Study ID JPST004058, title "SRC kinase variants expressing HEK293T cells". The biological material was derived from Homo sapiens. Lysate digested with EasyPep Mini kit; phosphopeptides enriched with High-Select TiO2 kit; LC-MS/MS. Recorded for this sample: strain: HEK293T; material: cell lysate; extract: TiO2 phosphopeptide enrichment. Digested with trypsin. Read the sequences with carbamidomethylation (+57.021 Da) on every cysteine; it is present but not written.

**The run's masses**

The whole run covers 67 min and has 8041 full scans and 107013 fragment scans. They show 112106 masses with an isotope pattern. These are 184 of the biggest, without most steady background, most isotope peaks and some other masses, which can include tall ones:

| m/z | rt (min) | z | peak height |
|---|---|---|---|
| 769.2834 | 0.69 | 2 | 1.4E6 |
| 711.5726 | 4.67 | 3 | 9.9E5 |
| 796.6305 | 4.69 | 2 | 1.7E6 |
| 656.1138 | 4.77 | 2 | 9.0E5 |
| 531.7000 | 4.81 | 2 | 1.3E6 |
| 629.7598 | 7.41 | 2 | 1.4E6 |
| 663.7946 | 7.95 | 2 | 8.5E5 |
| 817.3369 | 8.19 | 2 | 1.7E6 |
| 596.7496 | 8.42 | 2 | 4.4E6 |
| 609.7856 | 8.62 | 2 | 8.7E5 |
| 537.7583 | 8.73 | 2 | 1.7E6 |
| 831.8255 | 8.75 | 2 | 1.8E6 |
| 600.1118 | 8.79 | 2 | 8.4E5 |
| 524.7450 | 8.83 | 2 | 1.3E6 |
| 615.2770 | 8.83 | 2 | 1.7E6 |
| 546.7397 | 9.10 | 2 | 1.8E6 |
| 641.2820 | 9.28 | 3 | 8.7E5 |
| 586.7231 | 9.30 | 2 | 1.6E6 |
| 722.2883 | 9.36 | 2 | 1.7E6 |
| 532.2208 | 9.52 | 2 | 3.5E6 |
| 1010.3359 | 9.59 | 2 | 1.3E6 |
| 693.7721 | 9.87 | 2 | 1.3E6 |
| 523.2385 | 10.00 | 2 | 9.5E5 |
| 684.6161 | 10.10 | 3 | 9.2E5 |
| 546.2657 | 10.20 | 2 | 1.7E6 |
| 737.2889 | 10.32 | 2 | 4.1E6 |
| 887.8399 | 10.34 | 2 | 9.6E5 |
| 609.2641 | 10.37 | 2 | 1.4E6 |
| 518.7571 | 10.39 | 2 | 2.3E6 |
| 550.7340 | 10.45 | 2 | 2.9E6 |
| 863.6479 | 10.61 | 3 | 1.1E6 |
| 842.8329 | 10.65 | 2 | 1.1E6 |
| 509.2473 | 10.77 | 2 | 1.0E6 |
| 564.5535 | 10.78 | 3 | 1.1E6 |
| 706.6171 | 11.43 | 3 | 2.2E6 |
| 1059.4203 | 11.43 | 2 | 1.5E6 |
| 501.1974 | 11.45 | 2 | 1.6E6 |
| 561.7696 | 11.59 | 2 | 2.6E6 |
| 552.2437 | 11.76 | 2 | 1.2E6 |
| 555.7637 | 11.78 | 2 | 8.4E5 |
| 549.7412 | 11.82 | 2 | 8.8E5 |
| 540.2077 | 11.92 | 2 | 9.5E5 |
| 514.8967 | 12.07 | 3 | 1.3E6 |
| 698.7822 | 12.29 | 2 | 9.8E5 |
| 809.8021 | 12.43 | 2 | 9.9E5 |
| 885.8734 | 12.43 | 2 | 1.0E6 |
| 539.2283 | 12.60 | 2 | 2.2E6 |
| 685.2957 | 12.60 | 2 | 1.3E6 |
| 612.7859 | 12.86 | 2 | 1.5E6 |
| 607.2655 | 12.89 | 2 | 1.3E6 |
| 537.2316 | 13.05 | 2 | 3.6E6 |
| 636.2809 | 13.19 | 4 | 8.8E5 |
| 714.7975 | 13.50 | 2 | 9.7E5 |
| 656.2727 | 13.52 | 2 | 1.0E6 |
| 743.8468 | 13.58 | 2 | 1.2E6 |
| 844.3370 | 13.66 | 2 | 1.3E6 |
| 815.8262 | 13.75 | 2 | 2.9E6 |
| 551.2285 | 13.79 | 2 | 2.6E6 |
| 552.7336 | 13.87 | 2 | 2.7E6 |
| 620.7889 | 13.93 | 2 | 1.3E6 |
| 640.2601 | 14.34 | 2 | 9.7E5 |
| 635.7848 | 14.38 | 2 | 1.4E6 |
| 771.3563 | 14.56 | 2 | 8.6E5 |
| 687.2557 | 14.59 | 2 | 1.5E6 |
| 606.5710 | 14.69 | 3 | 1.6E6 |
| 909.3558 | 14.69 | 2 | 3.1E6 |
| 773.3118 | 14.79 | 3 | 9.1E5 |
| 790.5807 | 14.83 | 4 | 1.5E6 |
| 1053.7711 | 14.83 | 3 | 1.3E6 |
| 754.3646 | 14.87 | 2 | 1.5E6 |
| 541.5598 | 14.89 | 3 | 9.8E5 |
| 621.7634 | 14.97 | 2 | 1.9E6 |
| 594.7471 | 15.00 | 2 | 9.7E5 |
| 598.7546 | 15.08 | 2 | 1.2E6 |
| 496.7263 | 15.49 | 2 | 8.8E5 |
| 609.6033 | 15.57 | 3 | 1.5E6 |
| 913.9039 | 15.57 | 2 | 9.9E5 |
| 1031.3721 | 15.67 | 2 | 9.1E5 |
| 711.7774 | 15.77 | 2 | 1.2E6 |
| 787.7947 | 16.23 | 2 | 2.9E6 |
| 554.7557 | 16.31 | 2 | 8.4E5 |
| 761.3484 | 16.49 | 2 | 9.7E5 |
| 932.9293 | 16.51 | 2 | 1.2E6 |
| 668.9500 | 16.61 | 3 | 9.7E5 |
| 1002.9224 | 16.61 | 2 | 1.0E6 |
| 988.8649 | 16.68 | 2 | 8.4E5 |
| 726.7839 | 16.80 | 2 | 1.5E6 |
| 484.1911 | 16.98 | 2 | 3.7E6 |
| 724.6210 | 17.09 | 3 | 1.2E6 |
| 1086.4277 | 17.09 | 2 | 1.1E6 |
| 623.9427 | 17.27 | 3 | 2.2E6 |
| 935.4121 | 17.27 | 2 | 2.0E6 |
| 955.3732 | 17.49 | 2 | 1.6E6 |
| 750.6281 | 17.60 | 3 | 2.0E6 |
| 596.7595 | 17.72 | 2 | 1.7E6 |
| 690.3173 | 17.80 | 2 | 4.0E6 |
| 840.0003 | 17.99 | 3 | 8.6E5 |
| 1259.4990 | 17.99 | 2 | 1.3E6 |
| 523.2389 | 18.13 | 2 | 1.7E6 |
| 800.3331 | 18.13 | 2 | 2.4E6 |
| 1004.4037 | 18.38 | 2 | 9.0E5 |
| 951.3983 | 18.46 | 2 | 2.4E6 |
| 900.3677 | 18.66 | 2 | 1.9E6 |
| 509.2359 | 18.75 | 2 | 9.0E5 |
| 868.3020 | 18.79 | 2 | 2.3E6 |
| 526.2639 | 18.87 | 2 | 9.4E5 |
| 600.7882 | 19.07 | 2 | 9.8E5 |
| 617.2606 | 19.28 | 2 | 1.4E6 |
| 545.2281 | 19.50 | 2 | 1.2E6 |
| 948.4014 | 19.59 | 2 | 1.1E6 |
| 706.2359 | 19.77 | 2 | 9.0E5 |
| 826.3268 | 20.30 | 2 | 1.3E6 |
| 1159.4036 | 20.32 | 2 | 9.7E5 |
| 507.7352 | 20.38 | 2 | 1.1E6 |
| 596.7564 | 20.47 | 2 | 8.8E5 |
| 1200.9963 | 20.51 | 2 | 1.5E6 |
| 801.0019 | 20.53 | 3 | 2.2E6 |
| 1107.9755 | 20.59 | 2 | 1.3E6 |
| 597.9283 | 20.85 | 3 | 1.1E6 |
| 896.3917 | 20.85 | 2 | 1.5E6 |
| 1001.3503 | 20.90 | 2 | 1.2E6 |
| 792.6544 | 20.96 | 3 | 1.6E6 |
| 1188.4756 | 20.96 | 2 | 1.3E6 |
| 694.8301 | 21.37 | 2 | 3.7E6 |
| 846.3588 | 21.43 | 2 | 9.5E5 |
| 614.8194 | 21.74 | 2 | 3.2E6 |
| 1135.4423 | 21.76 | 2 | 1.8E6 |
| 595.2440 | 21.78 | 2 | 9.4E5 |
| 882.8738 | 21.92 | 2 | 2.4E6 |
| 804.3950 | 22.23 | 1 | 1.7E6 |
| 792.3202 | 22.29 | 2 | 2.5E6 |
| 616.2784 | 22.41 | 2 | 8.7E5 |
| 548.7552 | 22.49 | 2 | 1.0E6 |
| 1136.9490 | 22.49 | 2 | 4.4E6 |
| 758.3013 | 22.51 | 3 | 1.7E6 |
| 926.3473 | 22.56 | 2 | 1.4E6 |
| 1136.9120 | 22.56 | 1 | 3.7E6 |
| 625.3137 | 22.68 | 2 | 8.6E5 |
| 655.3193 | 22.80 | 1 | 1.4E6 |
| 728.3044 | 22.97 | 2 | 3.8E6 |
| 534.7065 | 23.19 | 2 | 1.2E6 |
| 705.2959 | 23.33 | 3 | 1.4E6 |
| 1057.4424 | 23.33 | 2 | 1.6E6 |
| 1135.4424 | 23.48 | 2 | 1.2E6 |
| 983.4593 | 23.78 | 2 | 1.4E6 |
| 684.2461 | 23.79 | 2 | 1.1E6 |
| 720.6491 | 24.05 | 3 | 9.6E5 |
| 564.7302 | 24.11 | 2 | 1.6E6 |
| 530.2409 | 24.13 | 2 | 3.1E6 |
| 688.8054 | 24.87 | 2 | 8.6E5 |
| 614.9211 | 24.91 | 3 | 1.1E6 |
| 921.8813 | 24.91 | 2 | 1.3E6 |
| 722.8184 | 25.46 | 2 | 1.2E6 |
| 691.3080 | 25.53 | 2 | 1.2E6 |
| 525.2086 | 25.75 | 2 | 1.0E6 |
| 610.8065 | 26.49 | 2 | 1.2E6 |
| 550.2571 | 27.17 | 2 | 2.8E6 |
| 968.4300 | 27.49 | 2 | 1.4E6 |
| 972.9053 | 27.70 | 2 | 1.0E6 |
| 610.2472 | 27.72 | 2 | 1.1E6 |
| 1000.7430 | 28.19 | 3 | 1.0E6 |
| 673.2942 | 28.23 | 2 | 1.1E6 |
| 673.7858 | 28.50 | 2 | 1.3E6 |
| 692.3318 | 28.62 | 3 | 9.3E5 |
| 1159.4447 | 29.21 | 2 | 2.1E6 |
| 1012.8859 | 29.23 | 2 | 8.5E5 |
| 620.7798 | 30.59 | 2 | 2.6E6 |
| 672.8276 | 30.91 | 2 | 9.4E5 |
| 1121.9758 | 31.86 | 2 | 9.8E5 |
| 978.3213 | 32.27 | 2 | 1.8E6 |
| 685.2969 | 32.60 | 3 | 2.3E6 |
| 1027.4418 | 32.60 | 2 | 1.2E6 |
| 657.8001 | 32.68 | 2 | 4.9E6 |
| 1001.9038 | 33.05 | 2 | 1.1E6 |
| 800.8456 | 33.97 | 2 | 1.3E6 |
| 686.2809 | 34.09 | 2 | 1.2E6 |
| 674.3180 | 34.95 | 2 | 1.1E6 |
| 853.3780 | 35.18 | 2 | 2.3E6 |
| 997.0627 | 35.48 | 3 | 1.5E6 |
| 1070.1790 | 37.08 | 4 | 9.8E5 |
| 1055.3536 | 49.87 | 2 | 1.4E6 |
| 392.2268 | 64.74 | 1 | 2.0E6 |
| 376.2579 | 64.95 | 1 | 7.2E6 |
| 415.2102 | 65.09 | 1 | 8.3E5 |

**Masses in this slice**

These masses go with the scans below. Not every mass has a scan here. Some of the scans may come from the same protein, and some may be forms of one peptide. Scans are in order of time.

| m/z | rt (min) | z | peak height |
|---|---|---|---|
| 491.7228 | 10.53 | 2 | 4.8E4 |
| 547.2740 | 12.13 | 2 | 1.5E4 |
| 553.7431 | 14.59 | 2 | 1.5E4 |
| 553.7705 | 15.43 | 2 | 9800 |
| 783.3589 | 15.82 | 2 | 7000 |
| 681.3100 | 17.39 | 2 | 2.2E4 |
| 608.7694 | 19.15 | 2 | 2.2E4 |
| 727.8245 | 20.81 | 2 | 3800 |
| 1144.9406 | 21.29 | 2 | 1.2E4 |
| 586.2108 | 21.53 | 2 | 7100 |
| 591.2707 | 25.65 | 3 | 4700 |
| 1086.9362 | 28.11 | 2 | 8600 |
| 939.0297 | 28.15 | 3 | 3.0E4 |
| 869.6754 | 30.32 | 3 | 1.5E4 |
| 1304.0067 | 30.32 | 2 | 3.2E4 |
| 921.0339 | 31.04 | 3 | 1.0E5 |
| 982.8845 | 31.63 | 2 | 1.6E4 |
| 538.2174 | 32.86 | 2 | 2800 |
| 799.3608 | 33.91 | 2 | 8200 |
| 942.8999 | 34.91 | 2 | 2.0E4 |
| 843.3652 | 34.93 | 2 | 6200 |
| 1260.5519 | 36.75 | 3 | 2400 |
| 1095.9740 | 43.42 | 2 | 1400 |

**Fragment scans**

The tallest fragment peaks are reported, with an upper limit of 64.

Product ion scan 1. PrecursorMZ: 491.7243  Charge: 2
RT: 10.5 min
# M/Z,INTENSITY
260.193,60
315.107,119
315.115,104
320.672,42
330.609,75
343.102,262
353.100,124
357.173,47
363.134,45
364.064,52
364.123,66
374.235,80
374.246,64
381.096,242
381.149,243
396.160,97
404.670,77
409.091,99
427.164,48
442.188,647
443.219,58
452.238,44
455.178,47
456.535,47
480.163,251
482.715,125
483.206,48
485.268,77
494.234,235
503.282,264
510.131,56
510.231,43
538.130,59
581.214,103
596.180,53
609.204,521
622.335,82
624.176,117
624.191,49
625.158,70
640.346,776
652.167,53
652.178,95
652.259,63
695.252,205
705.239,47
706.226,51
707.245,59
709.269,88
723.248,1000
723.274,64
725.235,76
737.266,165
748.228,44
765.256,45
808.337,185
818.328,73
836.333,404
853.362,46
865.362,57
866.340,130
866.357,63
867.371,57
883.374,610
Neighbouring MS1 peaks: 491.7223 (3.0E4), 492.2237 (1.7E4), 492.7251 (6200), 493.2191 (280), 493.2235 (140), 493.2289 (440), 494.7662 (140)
Leading candidate: VY[Phospho]HENIK
ID confidence: secure
Peak labels: 260.193 is y2, 374.235 is y3, 503.282 is y4, 640.346 is y5, 320.672 is y5^2, 883.374 is y6, 442.188 is y6^2, 343.102 is b2, 480.163 is b3, 609.204 is b4, 723.248 is b5, 836.333 is b6, 485.268 is y4-18, 622.335 is y5-18, 865.362 is y6-18, 866.340 is y6-17, 705.239 is b5-18, 706.226 is b5-17, 818.328 is b6-18, 315.107 is a2, 581.214 is a4, 695.252 is a5, 808.337 is a6, 482.715 is parent-18^2, 483.206 is parent-17^2, 353.100 is internal Y[Phospho]H-28, 357.173 is internal ENI, 381.096 is internal Y[Phospho]H, 381.149 is internal HEN, 494.234 is internal HENI, 624.176 is internal Y[Phospho]HEN

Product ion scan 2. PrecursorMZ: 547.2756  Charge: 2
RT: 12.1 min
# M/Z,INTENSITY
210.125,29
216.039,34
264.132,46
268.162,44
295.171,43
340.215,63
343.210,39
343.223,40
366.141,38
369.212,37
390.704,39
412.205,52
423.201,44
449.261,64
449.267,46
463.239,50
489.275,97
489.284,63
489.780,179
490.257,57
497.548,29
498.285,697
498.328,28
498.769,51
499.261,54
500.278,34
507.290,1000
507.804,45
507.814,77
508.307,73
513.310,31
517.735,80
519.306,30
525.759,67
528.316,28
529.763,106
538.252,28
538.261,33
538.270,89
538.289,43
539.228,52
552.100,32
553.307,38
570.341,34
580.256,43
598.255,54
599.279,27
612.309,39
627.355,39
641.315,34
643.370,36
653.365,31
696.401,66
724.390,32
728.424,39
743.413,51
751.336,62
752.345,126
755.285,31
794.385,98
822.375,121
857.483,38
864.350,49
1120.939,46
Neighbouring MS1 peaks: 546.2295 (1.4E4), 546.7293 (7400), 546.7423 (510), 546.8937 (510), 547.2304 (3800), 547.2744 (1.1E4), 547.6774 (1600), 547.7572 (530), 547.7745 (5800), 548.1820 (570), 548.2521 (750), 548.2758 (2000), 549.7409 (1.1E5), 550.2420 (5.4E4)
Leading candidate: unknown

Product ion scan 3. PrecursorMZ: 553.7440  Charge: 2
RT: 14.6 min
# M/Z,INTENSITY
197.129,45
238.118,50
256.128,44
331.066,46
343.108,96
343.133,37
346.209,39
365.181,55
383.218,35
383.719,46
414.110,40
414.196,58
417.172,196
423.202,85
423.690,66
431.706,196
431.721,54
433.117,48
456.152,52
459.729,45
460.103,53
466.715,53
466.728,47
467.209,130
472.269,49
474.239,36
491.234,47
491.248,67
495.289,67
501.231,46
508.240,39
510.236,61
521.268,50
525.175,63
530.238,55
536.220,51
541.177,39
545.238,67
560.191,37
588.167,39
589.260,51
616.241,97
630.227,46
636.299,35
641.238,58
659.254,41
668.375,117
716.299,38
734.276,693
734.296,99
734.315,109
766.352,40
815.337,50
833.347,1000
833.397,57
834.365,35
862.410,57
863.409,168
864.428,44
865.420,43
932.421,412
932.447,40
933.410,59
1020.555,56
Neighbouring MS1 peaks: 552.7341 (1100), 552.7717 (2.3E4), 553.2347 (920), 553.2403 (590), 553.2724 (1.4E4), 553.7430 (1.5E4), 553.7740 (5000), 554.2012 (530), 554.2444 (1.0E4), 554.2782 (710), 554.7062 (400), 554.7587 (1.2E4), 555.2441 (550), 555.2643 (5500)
Leading candidate: SSVVY[Phospho]SEAGK
ID confidence: uncertain
Peak labels: 491.248 is y5, 734.276 is y6, 833.347 is y7, 417.172 is y7^2, 932.421 is y8, 466.715 is y8^2, 616.241 is b5, 815.337 is y7-18, 256.128 is b3-18, 545.238 is parent-17^2, 343.108 is internal VY[Phospho]

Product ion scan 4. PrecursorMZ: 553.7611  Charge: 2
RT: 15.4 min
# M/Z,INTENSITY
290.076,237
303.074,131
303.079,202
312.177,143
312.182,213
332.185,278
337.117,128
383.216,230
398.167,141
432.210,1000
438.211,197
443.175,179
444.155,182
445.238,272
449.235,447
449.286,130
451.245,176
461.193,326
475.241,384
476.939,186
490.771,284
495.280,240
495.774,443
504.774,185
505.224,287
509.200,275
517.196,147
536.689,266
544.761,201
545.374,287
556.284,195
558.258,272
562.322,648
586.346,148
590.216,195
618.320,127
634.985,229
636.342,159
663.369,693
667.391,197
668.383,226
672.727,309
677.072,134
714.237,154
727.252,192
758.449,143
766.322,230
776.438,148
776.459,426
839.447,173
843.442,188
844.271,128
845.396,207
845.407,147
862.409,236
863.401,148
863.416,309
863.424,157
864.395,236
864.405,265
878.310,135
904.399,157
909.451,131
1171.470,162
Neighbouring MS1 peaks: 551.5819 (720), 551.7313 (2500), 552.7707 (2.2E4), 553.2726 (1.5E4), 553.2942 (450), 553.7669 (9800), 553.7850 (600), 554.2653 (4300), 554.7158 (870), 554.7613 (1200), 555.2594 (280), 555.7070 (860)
Leading candidate: SY[Phospho]LTIHHR
ID confidence: uncertain
Other contenders: S[Phospho]YLTIHHR, uncertain
The doubt is over which residue is modified.
Peak labels (best match): 312.177 is y2, 449.235 is y3, 562.322 is y4, 663.369 is y5, 332.185 is y5^2, 776.459 is y6, 444.155 is b3, 432.210 is y3-17, 758.449 is y6-18, 303.074 is a2, 504.774 is parent-98^2, 544.761 is parent-18^2

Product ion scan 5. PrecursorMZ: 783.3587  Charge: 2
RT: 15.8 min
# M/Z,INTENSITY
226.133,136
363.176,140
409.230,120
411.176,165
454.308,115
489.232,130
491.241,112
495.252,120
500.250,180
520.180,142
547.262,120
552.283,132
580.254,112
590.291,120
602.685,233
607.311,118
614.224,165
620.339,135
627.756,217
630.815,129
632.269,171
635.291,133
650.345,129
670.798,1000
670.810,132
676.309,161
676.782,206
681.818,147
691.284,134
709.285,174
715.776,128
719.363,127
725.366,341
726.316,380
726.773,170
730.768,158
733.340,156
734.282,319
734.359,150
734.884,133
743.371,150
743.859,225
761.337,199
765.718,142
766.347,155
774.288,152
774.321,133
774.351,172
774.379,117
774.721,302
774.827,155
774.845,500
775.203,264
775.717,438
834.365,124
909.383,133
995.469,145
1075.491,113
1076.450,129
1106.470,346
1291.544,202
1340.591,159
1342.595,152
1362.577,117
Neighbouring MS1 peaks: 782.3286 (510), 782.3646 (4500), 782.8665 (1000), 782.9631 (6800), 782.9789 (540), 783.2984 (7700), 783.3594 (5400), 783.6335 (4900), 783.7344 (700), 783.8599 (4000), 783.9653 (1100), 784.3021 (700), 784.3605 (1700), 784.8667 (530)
Leading candidate: PQPHSSVVY[Phospho]SEAGK
ID confidence: secure
Peak labels: 491.241 is y5, 734.282 is y6, 1106.470 is y10, 1340.591 is y12, 670.798 is y12^2, 547.262 is b5, 1291.544 is b11, 1362.577 is b12, 726.316 is y13-17^2, 734.359 is parent-98^2, 774.351 is parent-18^2, 774.845 is parent-17^2, 363.176 is internal QPH

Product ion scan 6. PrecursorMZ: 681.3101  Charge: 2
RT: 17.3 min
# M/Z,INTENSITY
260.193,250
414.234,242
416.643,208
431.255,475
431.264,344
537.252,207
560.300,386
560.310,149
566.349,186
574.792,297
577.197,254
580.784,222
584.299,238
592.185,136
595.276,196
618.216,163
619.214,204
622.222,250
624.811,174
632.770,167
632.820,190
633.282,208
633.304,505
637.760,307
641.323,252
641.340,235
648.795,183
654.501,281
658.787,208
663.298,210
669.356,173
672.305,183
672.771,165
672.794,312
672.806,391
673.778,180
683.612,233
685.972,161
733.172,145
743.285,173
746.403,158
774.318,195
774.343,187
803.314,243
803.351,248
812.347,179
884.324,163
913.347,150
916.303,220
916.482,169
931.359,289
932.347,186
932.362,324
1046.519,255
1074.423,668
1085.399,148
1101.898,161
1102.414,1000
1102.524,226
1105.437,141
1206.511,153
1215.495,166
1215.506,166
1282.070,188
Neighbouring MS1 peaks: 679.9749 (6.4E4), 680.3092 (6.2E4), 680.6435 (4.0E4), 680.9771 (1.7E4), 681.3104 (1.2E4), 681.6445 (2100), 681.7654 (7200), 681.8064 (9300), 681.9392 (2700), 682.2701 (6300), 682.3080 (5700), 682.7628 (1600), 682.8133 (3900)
Leading candidate: RSY[Phospho]ESVEGNIK
ID confidence: probable
Other contenders: RS[Phospho]YESVEGNIK, outside chance
The doubt is over which residue is modified.
Peak labels (best match): 260.193 is y2, 431.264 is y4, 560.300 is y5, 746.403 is y7, 931.359 is b7, 1102.414 is b9, 1215.506 is b10, 414.234 is y4-17, 913.347 is b7-18, 1085.399 is b9-17, 1074.423 is a9, 672.305 is parent-18^2, 672.794 is parent-17^2, 932.362 is b7 isotope

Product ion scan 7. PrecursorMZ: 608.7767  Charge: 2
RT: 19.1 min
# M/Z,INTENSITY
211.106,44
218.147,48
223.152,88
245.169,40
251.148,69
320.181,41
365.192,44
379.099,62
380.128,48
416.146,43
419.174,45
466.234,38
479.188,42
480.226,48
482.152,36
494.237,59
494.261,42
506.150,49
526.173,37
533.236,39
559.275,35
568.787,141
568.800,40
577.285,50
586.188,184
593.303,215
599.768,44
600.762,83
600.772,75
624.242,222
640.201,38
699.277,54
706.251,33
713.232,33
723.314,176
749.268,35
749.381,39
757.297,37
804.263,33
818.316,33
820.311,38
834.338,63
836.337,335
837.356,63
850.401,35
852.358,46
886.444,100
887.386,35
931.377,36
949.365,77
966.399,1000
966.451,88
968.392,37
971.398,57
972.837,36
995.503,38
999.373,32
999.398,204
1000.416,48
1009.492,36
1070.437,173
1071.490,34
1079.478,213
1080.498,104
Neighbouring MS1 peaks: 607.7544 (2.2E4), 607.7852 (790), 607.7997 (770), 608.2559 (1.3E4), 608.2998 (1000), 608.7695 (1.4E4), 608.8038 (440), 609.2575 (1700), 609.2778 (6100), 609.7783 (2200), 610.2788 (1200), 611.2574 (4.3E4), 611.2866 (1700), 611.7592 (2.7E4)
Leading candidate: HINEVY[Phospho]YAK
ID confidence: probable
Other contenders: HINEVYY[Phospho]AK, outside chance
The doubt is over which residue is modified.
Peak labels (best match): 218.147 is y2, 624.242 is y4, 723.314 is y5, 852.358 is y6, 966.399 is y7, 1079.478 is y8, 251.148 is b2, 365.192 is b3, 494.237 is b4, 593.303 is b5, 836.337 is b6, 999.398 is b7, 1070.437 is b8, 834.338 is y6-18, 949.365 is y7-17, 818.316 is b6-18, 223.152 is a2, 971.398 is a7, 599.768 is parent-18^2, 586.188 is internal NEVY[Phospho]

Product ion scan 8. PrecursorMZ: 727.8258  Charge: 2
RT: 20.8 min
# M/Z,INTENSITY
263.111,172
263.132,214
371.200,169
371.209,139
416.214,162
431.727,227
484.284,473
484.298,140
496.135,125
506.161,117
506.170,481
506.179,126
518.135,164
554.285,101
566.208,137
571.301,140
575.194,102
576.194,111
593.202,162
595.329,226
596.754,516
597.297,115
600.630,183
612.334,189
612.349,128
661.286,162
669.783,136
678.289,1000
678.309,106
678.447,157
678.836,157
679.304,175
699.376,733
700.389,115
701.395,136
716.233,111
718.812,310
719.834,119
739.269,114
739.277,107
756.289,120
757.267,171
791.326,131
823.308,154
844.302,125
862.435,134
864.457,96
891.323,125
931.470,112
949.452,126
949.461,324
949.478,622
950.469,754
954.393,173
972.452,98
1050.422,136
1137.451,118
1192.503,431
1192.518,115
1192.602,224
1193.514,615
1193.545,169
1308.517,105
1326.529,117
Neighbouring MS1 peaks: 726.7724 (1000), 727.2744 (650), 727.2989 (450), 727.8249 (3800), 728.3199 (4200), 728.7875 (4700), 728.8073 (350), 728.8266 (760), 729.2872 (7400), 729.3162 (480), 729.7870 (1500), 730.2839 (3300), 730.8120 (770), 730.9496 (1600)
Leading candidate: VYY[Phospho]SYSQISHK
ID confidence: secure
Peak labels: 371.200 is y3, 484.284 is y4, 612.349 is y5, 699.376 is y6, 862.435 is y7, 431.727 is y7^2, 949.478 is y8, 1192.503 is y9, 596.754 is y9^2, 678.289 is y10^2, 506.170 is b3, 593.202 is b4, 1308.517 is b10, 595.329 is y5-17, 931.470 is y8-18, 669.783 is y10-17^2, 575.194 is b4-18, 678.836 is parent-98^2, 718.812 is parent-18^2, 416.214 is internal SQIS, 1193.514 is y9 isotope

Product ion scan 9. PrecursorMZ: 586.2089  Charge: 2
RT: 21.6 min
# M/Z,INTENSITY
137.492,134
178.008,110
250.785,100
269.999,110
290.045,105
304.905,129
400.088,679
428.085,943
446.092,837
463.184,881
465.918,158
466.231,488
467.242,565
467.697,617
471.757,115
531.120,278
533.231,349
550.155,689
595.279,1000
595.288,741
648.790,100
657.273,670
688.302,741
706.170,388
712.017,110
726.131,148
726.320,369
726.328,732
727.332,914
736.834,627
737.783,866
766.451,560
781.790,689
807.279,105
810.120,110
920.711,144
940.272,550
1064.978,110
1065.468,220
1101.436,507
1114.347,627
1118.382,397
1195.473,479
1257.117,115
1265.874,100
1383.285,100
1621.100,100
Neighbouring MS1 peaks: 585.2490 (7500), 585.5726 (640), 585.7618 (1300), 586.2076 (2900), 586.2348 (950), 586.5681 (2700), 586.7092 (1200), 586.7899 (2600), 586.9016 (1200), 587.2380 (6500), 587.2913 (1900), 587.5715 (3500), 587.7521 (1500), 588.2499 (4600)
Leading candidate: SDY[Phospho]MEYAGR
ID confidence: probable
Peak labels: 595.279 is y5, 726.320 is y6, 446.092 is b3, 706.170 is b5, 940.272 is b7, 428.085 is b3-18

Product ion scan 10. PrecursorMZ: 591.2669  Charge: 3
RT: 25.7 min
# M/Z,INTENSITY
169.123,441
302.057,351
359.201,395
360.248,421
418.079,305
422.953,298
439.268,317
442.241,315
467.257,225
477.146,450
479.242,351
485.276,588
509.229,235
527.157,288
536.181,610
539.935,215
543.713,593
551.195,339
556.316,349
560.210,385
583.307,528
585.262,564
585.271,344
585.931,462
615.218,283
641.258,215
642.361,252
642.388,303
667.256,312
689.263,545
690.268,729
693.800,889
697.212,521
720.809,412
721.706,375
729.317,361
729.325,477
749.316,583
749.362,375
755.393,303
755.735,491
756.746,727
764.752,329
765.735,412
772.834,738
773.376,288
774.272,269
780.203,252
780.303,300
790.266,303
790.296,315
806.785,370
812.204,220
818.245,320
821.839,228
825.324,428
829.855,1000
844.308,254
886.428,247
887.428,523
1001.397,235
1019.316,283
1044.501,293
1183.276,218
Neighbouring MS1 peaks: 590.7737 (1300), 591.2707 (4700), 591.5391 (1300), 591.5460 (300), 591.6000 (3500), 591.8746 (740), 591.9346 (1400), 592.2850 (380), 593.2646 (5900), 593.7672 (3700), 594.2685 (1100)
Leading candidate: INSAVY[Phospho]SADESLSAHK
ID confidence: secure
Peak labels: 442.241 is y4, 642.361 is y6, 886.428 is y8, 479.242 is y9^2, 1044.501 is y10, 693.800 is y12^2, 729.317 is y13^2, 772.834 is y14^2, 829.855 is y15^2, 485.276 is b5, 1001.397 is b9, 720.809 is y13-17^2, 467.257 is b5-18, 585.262 is parent-18^3

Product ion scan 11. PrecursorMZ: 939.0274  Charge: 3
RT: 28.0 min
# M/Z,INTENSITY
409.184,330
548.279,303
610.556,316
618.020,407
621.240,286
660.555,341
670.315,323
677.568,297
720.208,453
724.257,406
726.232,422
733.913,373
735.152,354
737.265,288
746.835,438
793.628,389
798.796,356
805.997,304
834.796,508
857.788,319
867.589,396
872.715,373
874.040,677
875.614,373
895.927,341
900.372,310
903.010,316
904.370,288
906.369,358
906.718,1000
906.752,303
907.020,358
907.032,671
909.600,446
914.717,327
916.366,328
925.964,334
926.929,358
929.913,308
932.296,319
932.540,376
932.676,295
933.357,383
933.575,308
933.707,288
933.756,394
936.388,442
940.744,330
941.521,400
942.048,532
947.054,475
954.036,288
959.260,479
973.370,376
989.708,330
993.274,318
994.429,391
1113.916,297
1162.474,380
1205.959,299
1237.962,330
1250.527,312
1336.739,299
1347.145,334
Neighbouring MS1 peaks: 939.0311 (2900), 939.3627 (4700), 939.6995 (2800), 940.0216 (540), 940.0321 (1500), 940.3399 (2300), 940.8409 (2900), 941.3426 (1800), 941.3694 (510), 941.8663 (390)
Leading candidate: unknown

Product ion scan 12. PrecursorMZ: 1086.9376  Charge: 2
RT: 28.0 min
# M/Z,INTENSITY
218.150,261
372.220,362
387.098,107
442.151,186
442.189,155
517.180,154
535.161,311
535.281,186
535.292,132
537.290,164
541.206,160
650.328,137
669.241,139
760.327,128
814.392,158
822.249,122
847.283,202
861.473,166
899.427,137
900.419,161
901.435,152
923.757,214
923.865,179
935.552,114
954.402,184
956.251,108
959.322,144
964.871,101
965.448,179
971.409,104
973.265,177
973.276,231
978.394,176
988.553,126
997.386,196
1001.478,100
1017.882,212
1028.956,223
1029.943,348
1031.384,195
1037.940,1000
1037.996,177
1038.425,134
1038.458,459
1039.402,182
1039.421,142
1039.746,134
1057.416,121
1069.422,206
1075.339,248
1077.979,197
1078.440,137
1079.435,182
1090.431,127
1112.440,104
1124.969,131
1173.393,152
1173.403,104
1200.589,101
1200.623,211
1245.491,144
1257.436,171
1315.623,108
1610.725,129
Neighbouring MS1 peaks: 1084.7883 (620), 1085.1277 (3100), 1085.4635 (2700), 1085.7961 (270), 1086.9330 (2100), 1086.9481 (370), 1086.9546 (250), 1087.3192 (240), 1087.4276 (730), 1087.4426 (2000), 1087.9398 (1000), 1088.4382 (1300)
Leading candidate: SCSMS[Phospho]PQDTVTSYNYPQK
ID confidence: uncertain
Other contenders: S[Phospho]CSMSPQDTVTSYNYPQK, uncertain
The doubt is over which residue is modified.
Peak labels (best match): 372.220 is y3, 535.292 is y4, 899.427 is y7, 1200.589 is y10, 1315.623 is y11, 973.276 is b8, 1173.393 is b10, 954.402 is y16-18^2, 535.161 is b5-98, 956.251 is b8-17, 1257.436 is b11-17, 1037.940 is parent-98^2

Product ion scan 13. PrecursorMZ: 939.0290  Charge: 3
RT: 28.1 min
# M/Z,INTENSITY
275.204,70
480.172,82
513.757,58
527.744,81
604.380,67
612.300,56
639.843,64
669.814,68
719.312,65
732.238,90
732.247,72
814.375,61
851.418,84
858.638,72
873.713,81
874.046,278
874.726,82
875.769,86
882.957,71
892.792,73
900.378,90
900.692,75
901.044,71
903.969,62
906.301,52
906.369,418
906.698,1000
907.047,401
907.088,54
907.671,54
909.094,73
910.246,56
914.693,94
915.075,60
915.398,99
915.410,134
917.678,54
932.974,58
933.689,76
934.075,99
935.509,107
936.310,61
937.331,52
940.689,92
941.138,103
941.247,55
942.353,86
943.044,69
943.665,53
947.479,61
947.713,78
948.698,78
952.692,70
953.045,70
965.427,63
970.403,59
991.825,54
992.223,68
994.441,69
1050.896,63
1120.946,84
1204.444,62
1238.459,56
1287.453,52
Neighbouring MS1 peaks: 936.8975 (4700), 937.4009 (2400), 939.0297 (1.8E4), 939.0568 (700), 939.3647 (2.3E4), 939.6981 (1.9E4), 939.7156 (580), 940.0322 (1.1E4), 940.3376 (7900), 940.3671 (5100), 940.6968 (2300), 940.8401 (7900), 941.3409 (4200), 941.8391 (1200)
Leading candidate: KLS[Phospho]SS[Phospho]S[Phospho]EPYEEDEFNDDQSIKK
ID confidence: outside chance
Other contenders: KLSS[Phospho]S[Phospho]S[Phospho]EPYEEDEFNDDQSIKK, outside chance; KLS[Phospho]S[Phospho]SS[Phospho]EPYEEDEFNDDQSIKK, outside chance; KLS[Phospho]S[Phospho]S[Phospho]SEPYEEDEFNDDQSIKK, outside chance
The doubt is over which residue is modified.
Peak labels (best match): 947.479 is y8, 612.300 is y10^2, 669.814 is y11^2, 1287.453 is y20^2, 858.638 is y20^3, 991.825 is b15^2, 1238.459 is y20-98^2, 732.238 is b6-98, 941.247 is b7-18, 906.369 is parent-98^3, 906.698 is parent-98^3 isotope

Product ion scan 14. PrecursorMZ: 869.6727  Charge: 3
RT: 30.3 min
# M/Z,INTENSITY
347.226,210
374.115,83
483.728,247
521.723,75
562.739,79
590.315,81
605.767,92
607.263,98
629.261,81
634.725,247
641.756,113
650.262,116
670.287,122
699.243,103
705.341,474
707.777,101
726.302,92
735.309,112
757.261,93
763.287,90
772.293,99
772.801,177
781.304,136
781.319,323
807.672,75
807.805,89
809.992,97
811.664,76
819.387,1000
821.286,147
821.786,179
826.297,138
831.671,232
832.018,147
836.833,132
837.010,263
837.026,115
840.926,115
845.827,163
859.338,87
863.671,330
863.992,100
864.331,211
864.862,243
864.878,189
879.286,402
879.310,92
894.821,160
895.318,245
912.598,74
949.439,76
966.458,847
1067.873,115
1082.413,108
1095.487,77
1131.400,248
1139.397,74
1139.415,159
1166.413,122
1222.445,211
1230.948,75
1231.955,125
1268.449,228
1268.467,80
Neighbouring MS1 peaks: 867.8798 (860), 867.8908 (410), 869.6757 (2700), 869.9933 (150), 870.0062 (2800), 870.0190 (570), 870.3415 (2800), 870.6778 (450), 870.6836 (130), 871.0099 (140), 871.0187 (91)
Leading candidate: KLSS[Phospho]S[Phospho]SEPYEEDEFNDDQSIK
ID confidence: outside chance
Other contenders: KLS[Phospho]SS[Phospho]SEPYEEDEFNDDQSIK, outside chance; KLS[Phospho]S[Phospho]SSEPYEEDEFNDDQSIK, outside chance; KLSSS[Phospho]S[Phospho]EPYEEDEFNDDQSIK, outside chance
The doubt is over which residue is modified.
Peak labels (best match): 347.226 is y3, 590.315 is y5, 705.341 is y6, 819.387 is y7, 966.458 is y8, 483.728 is y8^2, 1095.487 is y9, 605.767 is y10^2, 670.287 is y11^2, 864.862 is y14^2, 879.286 is b7, 1139.397 is b9, 1268.449 is b10, 634.725 is b10^2, 699.243 is b11^2, 821.286 is b13^2, 894.821 is b14^2, 1230.948 is b20^2, 949.439 is y8-17, 726.302 is y12-17^2, 1131.400 is y18-17^2, 781.319 is b7-98, 650.262 is b11-98^2, 707.777 is b12-98^2, 772.293 is b13-98^2, 845.827 is b14-98^2, 1222.445 is b20-17^2, 837.010 is parent-98^3, 863.671 is parent-18^3, 863.992 is parent-17^3, 374.115 is internal EED, 772.801 is b13-98^2 isotope, 821.786 is b13^2 isotope, 864.331 is parent-17^3 isotope, 895.318 is b14^2 isotope

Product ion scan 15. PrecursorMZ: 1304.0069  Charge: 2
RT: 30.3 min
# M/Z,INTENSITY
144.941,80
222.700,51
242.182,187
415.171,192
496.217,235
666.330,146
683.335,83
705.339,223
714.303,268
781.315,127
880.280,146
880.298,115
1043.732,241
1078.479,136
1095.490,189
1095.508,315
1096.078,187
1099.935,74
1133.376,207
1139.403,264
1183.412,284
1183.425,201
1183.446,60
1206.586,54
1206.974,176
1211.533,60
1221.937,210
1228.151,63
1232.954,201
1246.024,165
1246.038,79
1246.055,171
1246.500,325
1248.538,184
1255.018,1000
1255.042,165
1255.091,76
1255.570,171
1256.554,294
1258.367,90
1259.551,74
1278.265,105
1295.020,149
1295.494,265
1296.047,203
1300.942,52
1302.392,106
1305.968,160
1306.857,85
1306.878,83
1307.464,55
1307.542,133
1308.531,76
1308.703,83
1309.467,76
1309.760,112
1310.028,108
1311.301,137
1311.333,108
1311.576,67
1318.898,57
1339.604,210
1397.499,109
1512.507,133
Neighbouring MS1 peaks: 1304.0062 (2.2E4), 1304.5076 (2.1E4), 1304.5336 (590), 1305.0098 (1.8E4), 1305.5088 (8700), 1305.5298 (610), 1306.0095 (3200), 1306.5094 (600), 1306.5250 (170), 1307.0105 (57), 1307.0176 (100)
Leading candidate: KLSS[Phospho]SS[Phospho]EPYEEDEFNDDQSIK
ID confidence: outside chance
Other contenders: KLSSS[Phospho]S[Phospho]EPYEEDEFNDDQSIK, outside chance; KLS[Phospho]SSS[Phospho]EPYEEDEFNDDQSIK, outside chance; KLSS[Phospho]S[Phospho]SEPYEEDEFNDDQSIK, outside chance
The doubt is over which residue is modified.
Peak labels (best match): 705.339 is y6, 1095.490 is y9, 1183.412 is y19^2, 242.182 is b2, 496.217 is b4, 1139.403 is b9, 1397.499 is b11, 1512.507 is b12, 1078.479 is y9-17, 781.315 is b7-98, 1221.937 is b20-18^2, 1255.018 is parent-98^2, 1295.494 is parent-17^2

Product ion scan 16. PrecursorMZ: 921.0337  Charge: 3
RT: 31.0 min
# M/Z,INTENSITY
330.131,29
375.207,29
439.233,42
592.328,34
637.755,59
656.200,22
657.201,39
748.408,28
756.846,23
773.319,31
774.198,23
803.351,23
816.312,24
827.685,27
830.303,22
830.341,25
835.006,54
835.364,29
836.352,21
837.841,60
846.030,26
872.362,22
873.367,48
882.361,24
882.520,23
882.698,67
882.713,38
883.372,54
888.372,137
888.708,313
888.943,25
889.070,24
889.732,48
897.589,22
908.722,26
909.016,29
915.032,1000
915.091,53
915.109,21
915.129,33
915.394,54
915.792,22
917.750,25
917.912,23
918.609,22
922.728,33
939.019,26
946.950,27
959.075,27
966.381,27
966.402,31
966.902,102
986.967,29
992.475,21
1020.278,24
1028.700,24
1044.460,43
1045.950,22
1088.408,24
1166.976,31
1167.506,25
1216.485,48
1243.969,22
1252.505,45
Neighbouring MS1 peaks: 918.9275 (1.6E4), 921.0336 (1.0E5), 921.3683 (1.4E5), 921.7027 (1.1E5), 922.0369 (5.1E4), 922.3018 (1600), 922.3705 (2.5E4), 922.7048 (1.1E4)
Leading candidate: EEATY[Phospho]GVWAERDS[Phospho]DDERPSFGGK
ID confidence: probable
Other contenders: EEAT[Phospho]YGVWAERDS[Phospho]DDERPSFGGK, outside chance
The doubt is over which residue is modified.
Peak labels (best match): 748.408 is y7, 439.233 is y8^2, 992.475 is y9, 637.755 is y11^2, 773.319 is y13^2, 837.841 is y14^2, 873.367 is y15^2, 966.402 is y16^2, 1044.460 is y18^2, 1216.485 is y20^2, 835.006 is y21^3, 330.131 is b3, 830.303 is b7, 1167.506 is y20-98^2, 656.200 is b5-18, 888.372 is parent-98^3, 915.032 is parent-18^3, 888.708 is parent-98^3 isotope

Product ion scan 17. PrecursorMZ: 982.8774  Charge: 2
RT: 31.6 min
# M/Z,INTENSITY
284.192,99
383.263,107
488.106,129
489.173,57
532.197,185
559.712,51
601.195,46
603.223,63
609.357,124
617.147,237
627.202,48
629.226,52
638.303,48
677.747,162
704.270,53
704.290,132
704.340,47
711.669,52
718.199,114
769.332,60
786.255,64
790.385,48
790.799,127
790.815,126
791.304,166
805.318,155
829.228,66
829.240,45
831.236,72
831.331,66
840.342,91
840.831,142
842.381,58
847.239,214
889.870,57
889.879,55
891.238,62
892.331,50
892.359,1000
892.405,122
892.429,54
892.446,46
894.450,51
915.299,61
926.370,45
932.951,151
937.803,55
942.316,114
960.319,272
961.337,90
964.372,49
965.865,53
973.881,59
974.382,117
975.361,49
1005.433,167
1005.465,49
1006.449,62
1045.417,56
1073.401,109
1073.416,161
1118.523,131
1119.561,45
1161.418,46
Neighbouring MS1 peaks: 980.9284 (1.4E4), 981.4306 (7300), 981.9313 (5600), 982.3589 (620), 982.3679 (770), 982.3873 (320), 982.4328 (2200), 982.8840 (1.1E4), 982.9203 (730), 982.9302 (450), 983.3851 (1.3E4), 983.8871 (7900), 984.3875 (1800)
Leading candidate: DY[Phospho]EETELISTTANY[Phospho]R
ID confidence: probable
Peak labels: 532.197 is y3, 603.223 is y4, 704.270 is y5, 805.318 is y6, 892.359 is y7, 1005.433 is y8, 1118.523 is y9, 488.106 is b3, 617.147 is b4, 718.199 is b5, 847.239 is b6, 960.319 is b7, 1073.401 is b8, 829.228 is b6-18, 942.316 is b7-18, 973.881 is parent-18^2, 974.382 is parent-17^2

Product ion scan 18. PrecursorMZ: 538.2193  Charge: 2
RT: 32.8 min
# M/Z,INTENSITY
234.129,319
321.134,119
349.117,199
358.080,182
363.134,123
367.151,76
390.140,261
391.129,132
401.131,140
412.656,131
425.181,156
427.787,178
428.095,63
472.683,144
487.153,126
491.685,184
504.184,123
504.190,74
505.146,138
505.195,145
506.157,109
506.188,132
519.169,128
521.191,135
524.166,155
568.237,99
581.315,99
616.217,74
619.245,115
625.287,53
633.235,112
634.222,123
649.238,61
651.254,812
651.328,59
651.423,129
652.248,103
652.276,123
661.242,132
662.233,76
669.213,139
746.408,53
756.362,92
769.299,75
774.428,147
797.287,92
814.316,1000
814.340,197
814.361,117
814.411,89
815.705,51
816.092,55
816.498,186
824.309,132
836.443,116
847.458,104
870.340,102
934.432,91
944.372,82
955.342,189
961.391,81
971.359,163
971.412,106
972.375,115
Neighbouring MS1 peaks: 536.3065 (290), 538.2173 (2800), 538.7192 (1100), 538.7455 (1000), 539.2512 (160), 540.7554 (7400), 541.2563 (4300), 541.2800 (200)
Leading candidate: NFYFNY[Phospho]K
ID confidence: secure
Peak labels: 390.140 is y2, 504.184 is y3, 651.254 is y4, 814.316 is y5, 961.391 is y6, 425.181 is b3, 487.153 is y3-17, 634.222 is y4-17, 797.287 is y5-17, 472.683 is y6-17^2, 505.146 is internal FNY[Phospho]

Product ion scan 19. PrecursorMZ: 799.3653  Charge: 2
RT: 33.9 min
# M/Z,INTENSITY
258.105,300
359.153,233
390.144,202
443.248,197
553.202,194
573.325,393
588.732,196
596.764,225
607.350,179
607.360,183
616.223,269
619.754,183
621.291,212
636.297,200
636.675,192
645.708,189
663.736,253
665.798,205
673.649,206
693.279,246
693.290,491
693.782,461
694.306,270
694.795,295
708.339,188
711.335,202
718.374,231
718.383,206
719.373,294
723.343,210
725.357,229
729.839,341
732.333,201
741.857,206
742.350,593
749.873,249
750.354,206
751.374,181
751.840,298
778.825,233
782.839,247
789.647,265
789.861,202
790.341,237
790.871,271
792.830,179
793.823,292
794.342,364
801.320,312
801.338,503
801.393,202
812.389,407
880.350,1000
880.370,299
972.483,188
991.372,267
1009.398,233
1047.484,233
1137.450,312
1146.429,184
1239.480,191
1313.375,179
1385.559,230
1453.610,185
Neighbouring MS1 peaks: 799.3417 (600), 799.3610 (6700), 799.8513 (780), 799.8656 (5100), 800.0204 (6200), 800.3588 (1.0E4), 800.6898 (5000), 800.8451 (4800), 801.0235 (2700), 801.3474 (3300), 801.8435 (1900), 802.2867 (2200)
Leading candidate: VLFTEQPETYY[Phospho]K
ID confidence: probable
Other contenders: VLFTEQPETY[Phospho]YK, outside chance
The doubt is over which residue is modified.
Peak labels (best match): 390.144 is y2, 553.202 is y3, 880.350 is y6, 1137.450 is y8, 619.754 is y9^2, 1385.559 is y10, 693.290 is y10^2, 718.374 is b6, 991.372 is y7-17

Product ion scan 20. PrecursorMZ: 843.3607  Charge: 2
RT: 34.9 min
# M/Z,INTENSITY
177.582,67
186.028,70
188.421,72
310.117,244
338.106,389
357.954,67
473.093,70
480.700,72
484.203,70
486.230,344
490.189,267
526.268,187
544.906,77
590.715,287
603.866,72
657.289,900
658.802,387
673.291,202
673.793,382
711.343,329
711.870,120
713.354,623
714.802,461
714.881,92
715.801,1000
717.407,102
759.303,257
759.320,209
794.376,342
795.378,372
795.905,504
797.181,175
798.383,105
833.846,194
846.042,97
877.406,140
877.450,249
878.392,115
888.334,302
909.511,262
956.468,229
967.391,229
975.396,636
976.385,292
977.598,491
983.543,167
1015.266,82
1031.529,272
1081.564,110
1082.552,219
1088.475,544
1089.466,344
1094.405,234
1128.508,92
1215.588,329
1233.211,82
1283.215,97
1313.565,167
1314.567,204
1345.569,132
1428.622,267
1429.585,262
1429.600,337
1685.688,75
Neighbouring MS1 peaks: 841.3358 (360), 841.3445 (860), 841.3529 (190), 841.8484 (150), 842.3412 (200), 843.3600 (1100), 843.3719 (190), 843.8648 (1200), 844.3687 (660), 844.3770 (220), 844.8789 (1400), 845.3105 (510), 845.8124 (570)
Leading candidate: WADPQISESNFS[Phospho]PK
ID confidence: probable
Peak labels: 759.303 is y6, 888.334 is y7, 975.396 is y8, 1088.475 is y9, 1313.565 is y11, 657.289 is y11^2, 1428.622 is y12, 714.802 is y12^2, 711.343 is b6, 798.383 is b7, 1128.508 is b10, 877.406 is y8-98, 1215.588 is y11-98, 794.376 is parent-98^2, 1314.567 is y11 isotope

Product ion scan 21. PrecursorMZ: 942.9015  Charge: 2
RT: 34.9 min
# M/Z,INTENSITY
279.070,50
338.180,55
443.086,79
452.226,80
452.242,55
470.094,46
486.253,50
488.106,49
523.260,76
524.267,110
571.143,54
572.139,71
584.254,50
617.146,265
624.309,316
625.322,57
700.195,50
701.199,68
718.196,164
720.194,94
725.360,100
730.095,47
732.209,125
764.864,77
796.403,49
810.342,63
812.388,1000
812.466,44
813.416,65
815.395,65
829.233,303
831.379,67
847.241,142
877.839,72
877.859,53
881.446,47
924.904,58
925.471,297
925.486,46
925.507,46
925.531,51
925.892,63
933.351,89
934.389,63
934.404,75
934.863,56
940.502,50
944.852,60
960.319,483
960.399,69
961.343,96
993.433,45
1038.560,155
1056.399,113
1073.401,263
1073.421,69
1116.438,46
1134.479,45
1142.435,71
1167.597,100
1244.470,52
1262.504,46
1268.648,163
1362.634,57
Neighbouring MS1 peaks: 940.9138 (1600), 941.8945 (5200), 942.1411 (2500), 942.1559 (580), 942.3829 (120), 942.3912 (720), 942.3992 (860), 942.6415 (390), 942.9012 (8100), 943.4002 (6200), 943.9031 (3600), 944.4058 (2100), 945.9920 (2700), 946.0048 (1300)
Relative to scan 17, the neutral mass is about 79.95 Da lighter. Shared peaks include scan 17's b3, b4, b5, b6, b7 and b8. Shifted by that mass: that scan's y4 to 523.260, y5 to 624.309, y6 to 725.360, y7 to 812.388, y8 to 925.471.
Leading candidate: DY[Phospho]EETELISTTANYR
ID confidence: secure
Peak labels: 338.180 is y2, 452.226 is y3, 523.260 is y4, 624.309 is y5, 725.360 is y6, 812.388 is y7, 925.471 is y8, 1038.560 is y9, 1167.597 is y10, 1268.648 is y11, 488.106 is b3, 617.146 is b4, 718.196 is b5, 847.241 is b6, 960.319 is b7, 1073.401 is b8, 470.094 is b3-18, 700.195 is b5-18, 829.233 is b6-18, 1142.435 is b9-18, 934.389 is parent-17^2

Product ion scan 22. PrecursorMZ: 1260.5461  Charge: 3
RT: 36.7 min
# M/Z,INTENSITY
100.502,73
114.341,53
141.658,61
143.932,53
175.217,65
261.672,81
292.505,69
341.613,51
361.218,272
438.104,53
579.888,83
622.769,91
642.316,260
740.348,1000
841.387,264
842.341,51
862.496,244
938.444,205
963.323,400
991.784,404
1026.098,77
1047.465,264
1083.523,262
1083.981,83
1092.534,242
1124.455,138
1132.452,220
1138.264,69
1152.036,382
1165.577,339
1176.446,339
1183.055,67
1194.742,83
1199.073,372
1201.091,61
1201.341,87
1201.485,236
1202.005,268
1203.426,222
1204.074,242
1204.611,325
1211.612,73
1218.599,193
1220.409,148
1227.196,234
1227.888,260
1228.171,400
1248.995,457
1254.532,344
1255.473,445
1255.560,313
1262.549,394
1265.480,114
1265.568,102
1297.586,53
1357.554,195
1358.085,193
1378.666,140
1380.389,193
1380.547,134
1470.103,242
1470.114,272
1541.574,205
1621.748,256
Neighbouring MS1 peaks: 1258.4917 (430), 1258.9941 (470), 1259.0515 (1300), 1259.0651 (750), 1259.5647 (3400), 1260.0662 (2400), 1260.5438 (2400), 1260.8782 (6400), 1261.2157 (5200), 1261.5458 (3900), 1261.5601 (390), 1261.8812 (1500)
Leading candidate: IEEAPEATPQPSQPGPSS[Phospho]PISLS[Phospho]AEEENAEGEVSR
ID confidence: outside chance
Other contenders: IEEAPEATPQPSQPGPSS[Phospho]PIS[Phospho]LSAEEENAEGEVSR, outside chance; IEEAPEATPQPSQPGPSSPIS[Phospho]LS[Phospho]AEEENAEGEVSR, outside chance; IEEAPEATPQPSQPGPSSPISLS[Phospho]AEEENAEGEVS[Phospho]R, outside chance
The doubt is over which residue is modified.
Peak labels (best match): 361.218 is y3, 1124.455 is y20^2, 1201.485 is y22^2, 1357.554 is y25^2, 1470.114 is y27^2, 740.348 is b7, 841.387 is b8, 938.444 is b9, 1378.666 is b13, 1227.888 is parent-98^3, 1254.532 is parent-18^3

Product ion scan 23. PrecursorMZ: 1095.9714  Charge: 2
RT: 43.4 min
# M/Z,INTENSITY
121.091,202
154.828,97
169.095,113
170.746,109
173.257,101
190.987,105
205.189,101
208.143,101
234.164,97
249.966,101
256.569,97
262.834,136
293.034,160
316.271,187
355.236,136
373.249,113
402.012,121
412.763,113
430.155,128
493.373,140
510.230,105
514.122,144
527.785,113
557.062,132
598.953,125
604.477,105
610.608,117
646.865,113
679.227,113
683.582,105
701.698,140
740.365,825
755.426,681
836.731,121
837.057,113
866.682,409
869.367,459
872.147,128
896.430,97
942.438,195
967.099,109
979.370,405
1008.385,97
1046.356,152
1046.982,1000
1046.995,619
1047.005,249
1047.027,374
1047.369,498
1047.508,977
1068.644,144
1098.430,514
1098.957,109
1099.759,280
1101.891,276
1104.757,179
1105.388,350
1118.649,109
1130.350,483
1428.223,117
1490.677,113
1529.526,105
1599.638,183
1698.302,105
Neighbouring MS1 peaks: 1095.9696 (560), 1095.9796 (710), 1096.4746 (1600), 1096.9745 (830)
Leading candidate: not identified

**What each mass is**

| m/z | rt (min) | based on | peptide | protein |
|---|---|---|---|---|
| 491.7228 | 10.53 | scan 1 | VY[Phospho]HENIK | NCOR1 |
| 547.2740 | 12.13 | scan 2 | unknown | - |
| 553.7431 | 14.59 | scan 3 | SSVVY[Phospho]SEAGK (uncertain) | NCOR1, if the peptide is right |
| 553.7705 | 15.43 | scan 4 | SY[Phospho]LTIHHR (site uncertain) | RBAK (or a close relative) |
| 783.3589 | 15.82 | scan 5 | PQPHSSVVY[Phospho]SEAGK | NCOR1 |
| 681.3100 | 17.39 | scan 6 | RSY[Phospho]ESVEGNIK (site uncertain) | NCOR1 |
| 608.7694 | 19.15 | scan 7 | HINEVY[Phospho]YAK (site uncertain) | DYRK1A (or a close relative) |
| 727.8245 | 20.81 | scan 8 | VYY[Phospho]SYSQISHK | TFIP11 |
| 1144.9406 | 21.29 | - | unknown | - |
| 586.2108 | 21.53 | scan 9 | SDY[Phospho]MEYAGR | ALG13 |
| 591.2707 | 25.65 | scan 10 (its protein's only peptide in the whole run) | INSAVY[Phospho]SADESLSAHK | PRDM4 (rests on one peptide) |
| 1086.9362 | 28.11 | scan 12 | SCSMS[Phospho]PQDTVTSYNYPQK (site uncertain) | ALG13 |
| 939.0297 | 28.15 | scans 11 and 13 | KLS[Phospho]SS[Phospho]S[Phospho]EPYEEDEFNDDQSIKK (only a guess) | SMARCAD1, if the peptide is right |
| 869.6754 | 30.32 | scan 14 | KLSS[Phospho]S[Phospho]SEPYEEDEFNDDQSIK (only a guess) | SMARCAD1, if the peptide is right |
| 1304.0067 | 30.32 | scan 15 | KLSS[Phospho]SS[Phospho]EPYEEDEFNDDQSIK (only a guess) | SMARCAD1, if the peptide is right |
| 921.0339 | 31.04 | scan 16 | EEATY[Phospho]GVWAERDS[Phospho]DDERPSFGGK (site uncertain) | TFIP11 |
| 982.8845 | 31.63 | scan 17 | DY[Phospho]EETELISTTANY[Phospho]R | IK |
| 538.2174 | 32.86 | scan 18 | NFYFNY[Phospho]K | NCOR1 (or a close relative) |
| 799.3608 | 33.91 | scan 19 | VLFTEQPETYY[Phospho]K (site uncertain) | INTS1 |
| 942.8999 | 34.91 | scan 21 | DY[Phospho]EETELISTTANYR | IK |
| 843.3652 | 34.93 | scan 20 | WADPQISESNFS[Phospho]PK | NUDT9 |
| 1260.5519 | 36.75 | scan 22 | IEEAPEATPQPSQPGPSS[Phospho]PISLS[Phospho]AEEENAEGEVSR (only a guess) | SMARCAD1, if the peptide is right |
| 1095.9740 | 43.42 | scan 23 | unknown | - |

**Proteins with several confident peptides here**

- Scans 1, 5, 6 and 18: 4 peptides of Nuclear receptor corepressor 1 (NCOR1, O75376). These scans cover residues 274-280, 664-670, 1245-1255 and 1892-1905 of its 2440 residues. 1 of the peptides could also come from a close relative. Scan 3 may belong here too.
- Scans 8 and 16: 2 peptides of Tuftelin-interacting protein 11 (TFIP11, Q9UBB9). These scans cover residues 47-69 and 278-288 of its 837 residues.
- Scans 9 and 12: 2 peptides of UDP-N-acetylglucosamine transferase subunit ALG13 (ALG13, Q9NP73). These scans cover residues 483-491 and 826-843 of its 1137 residues.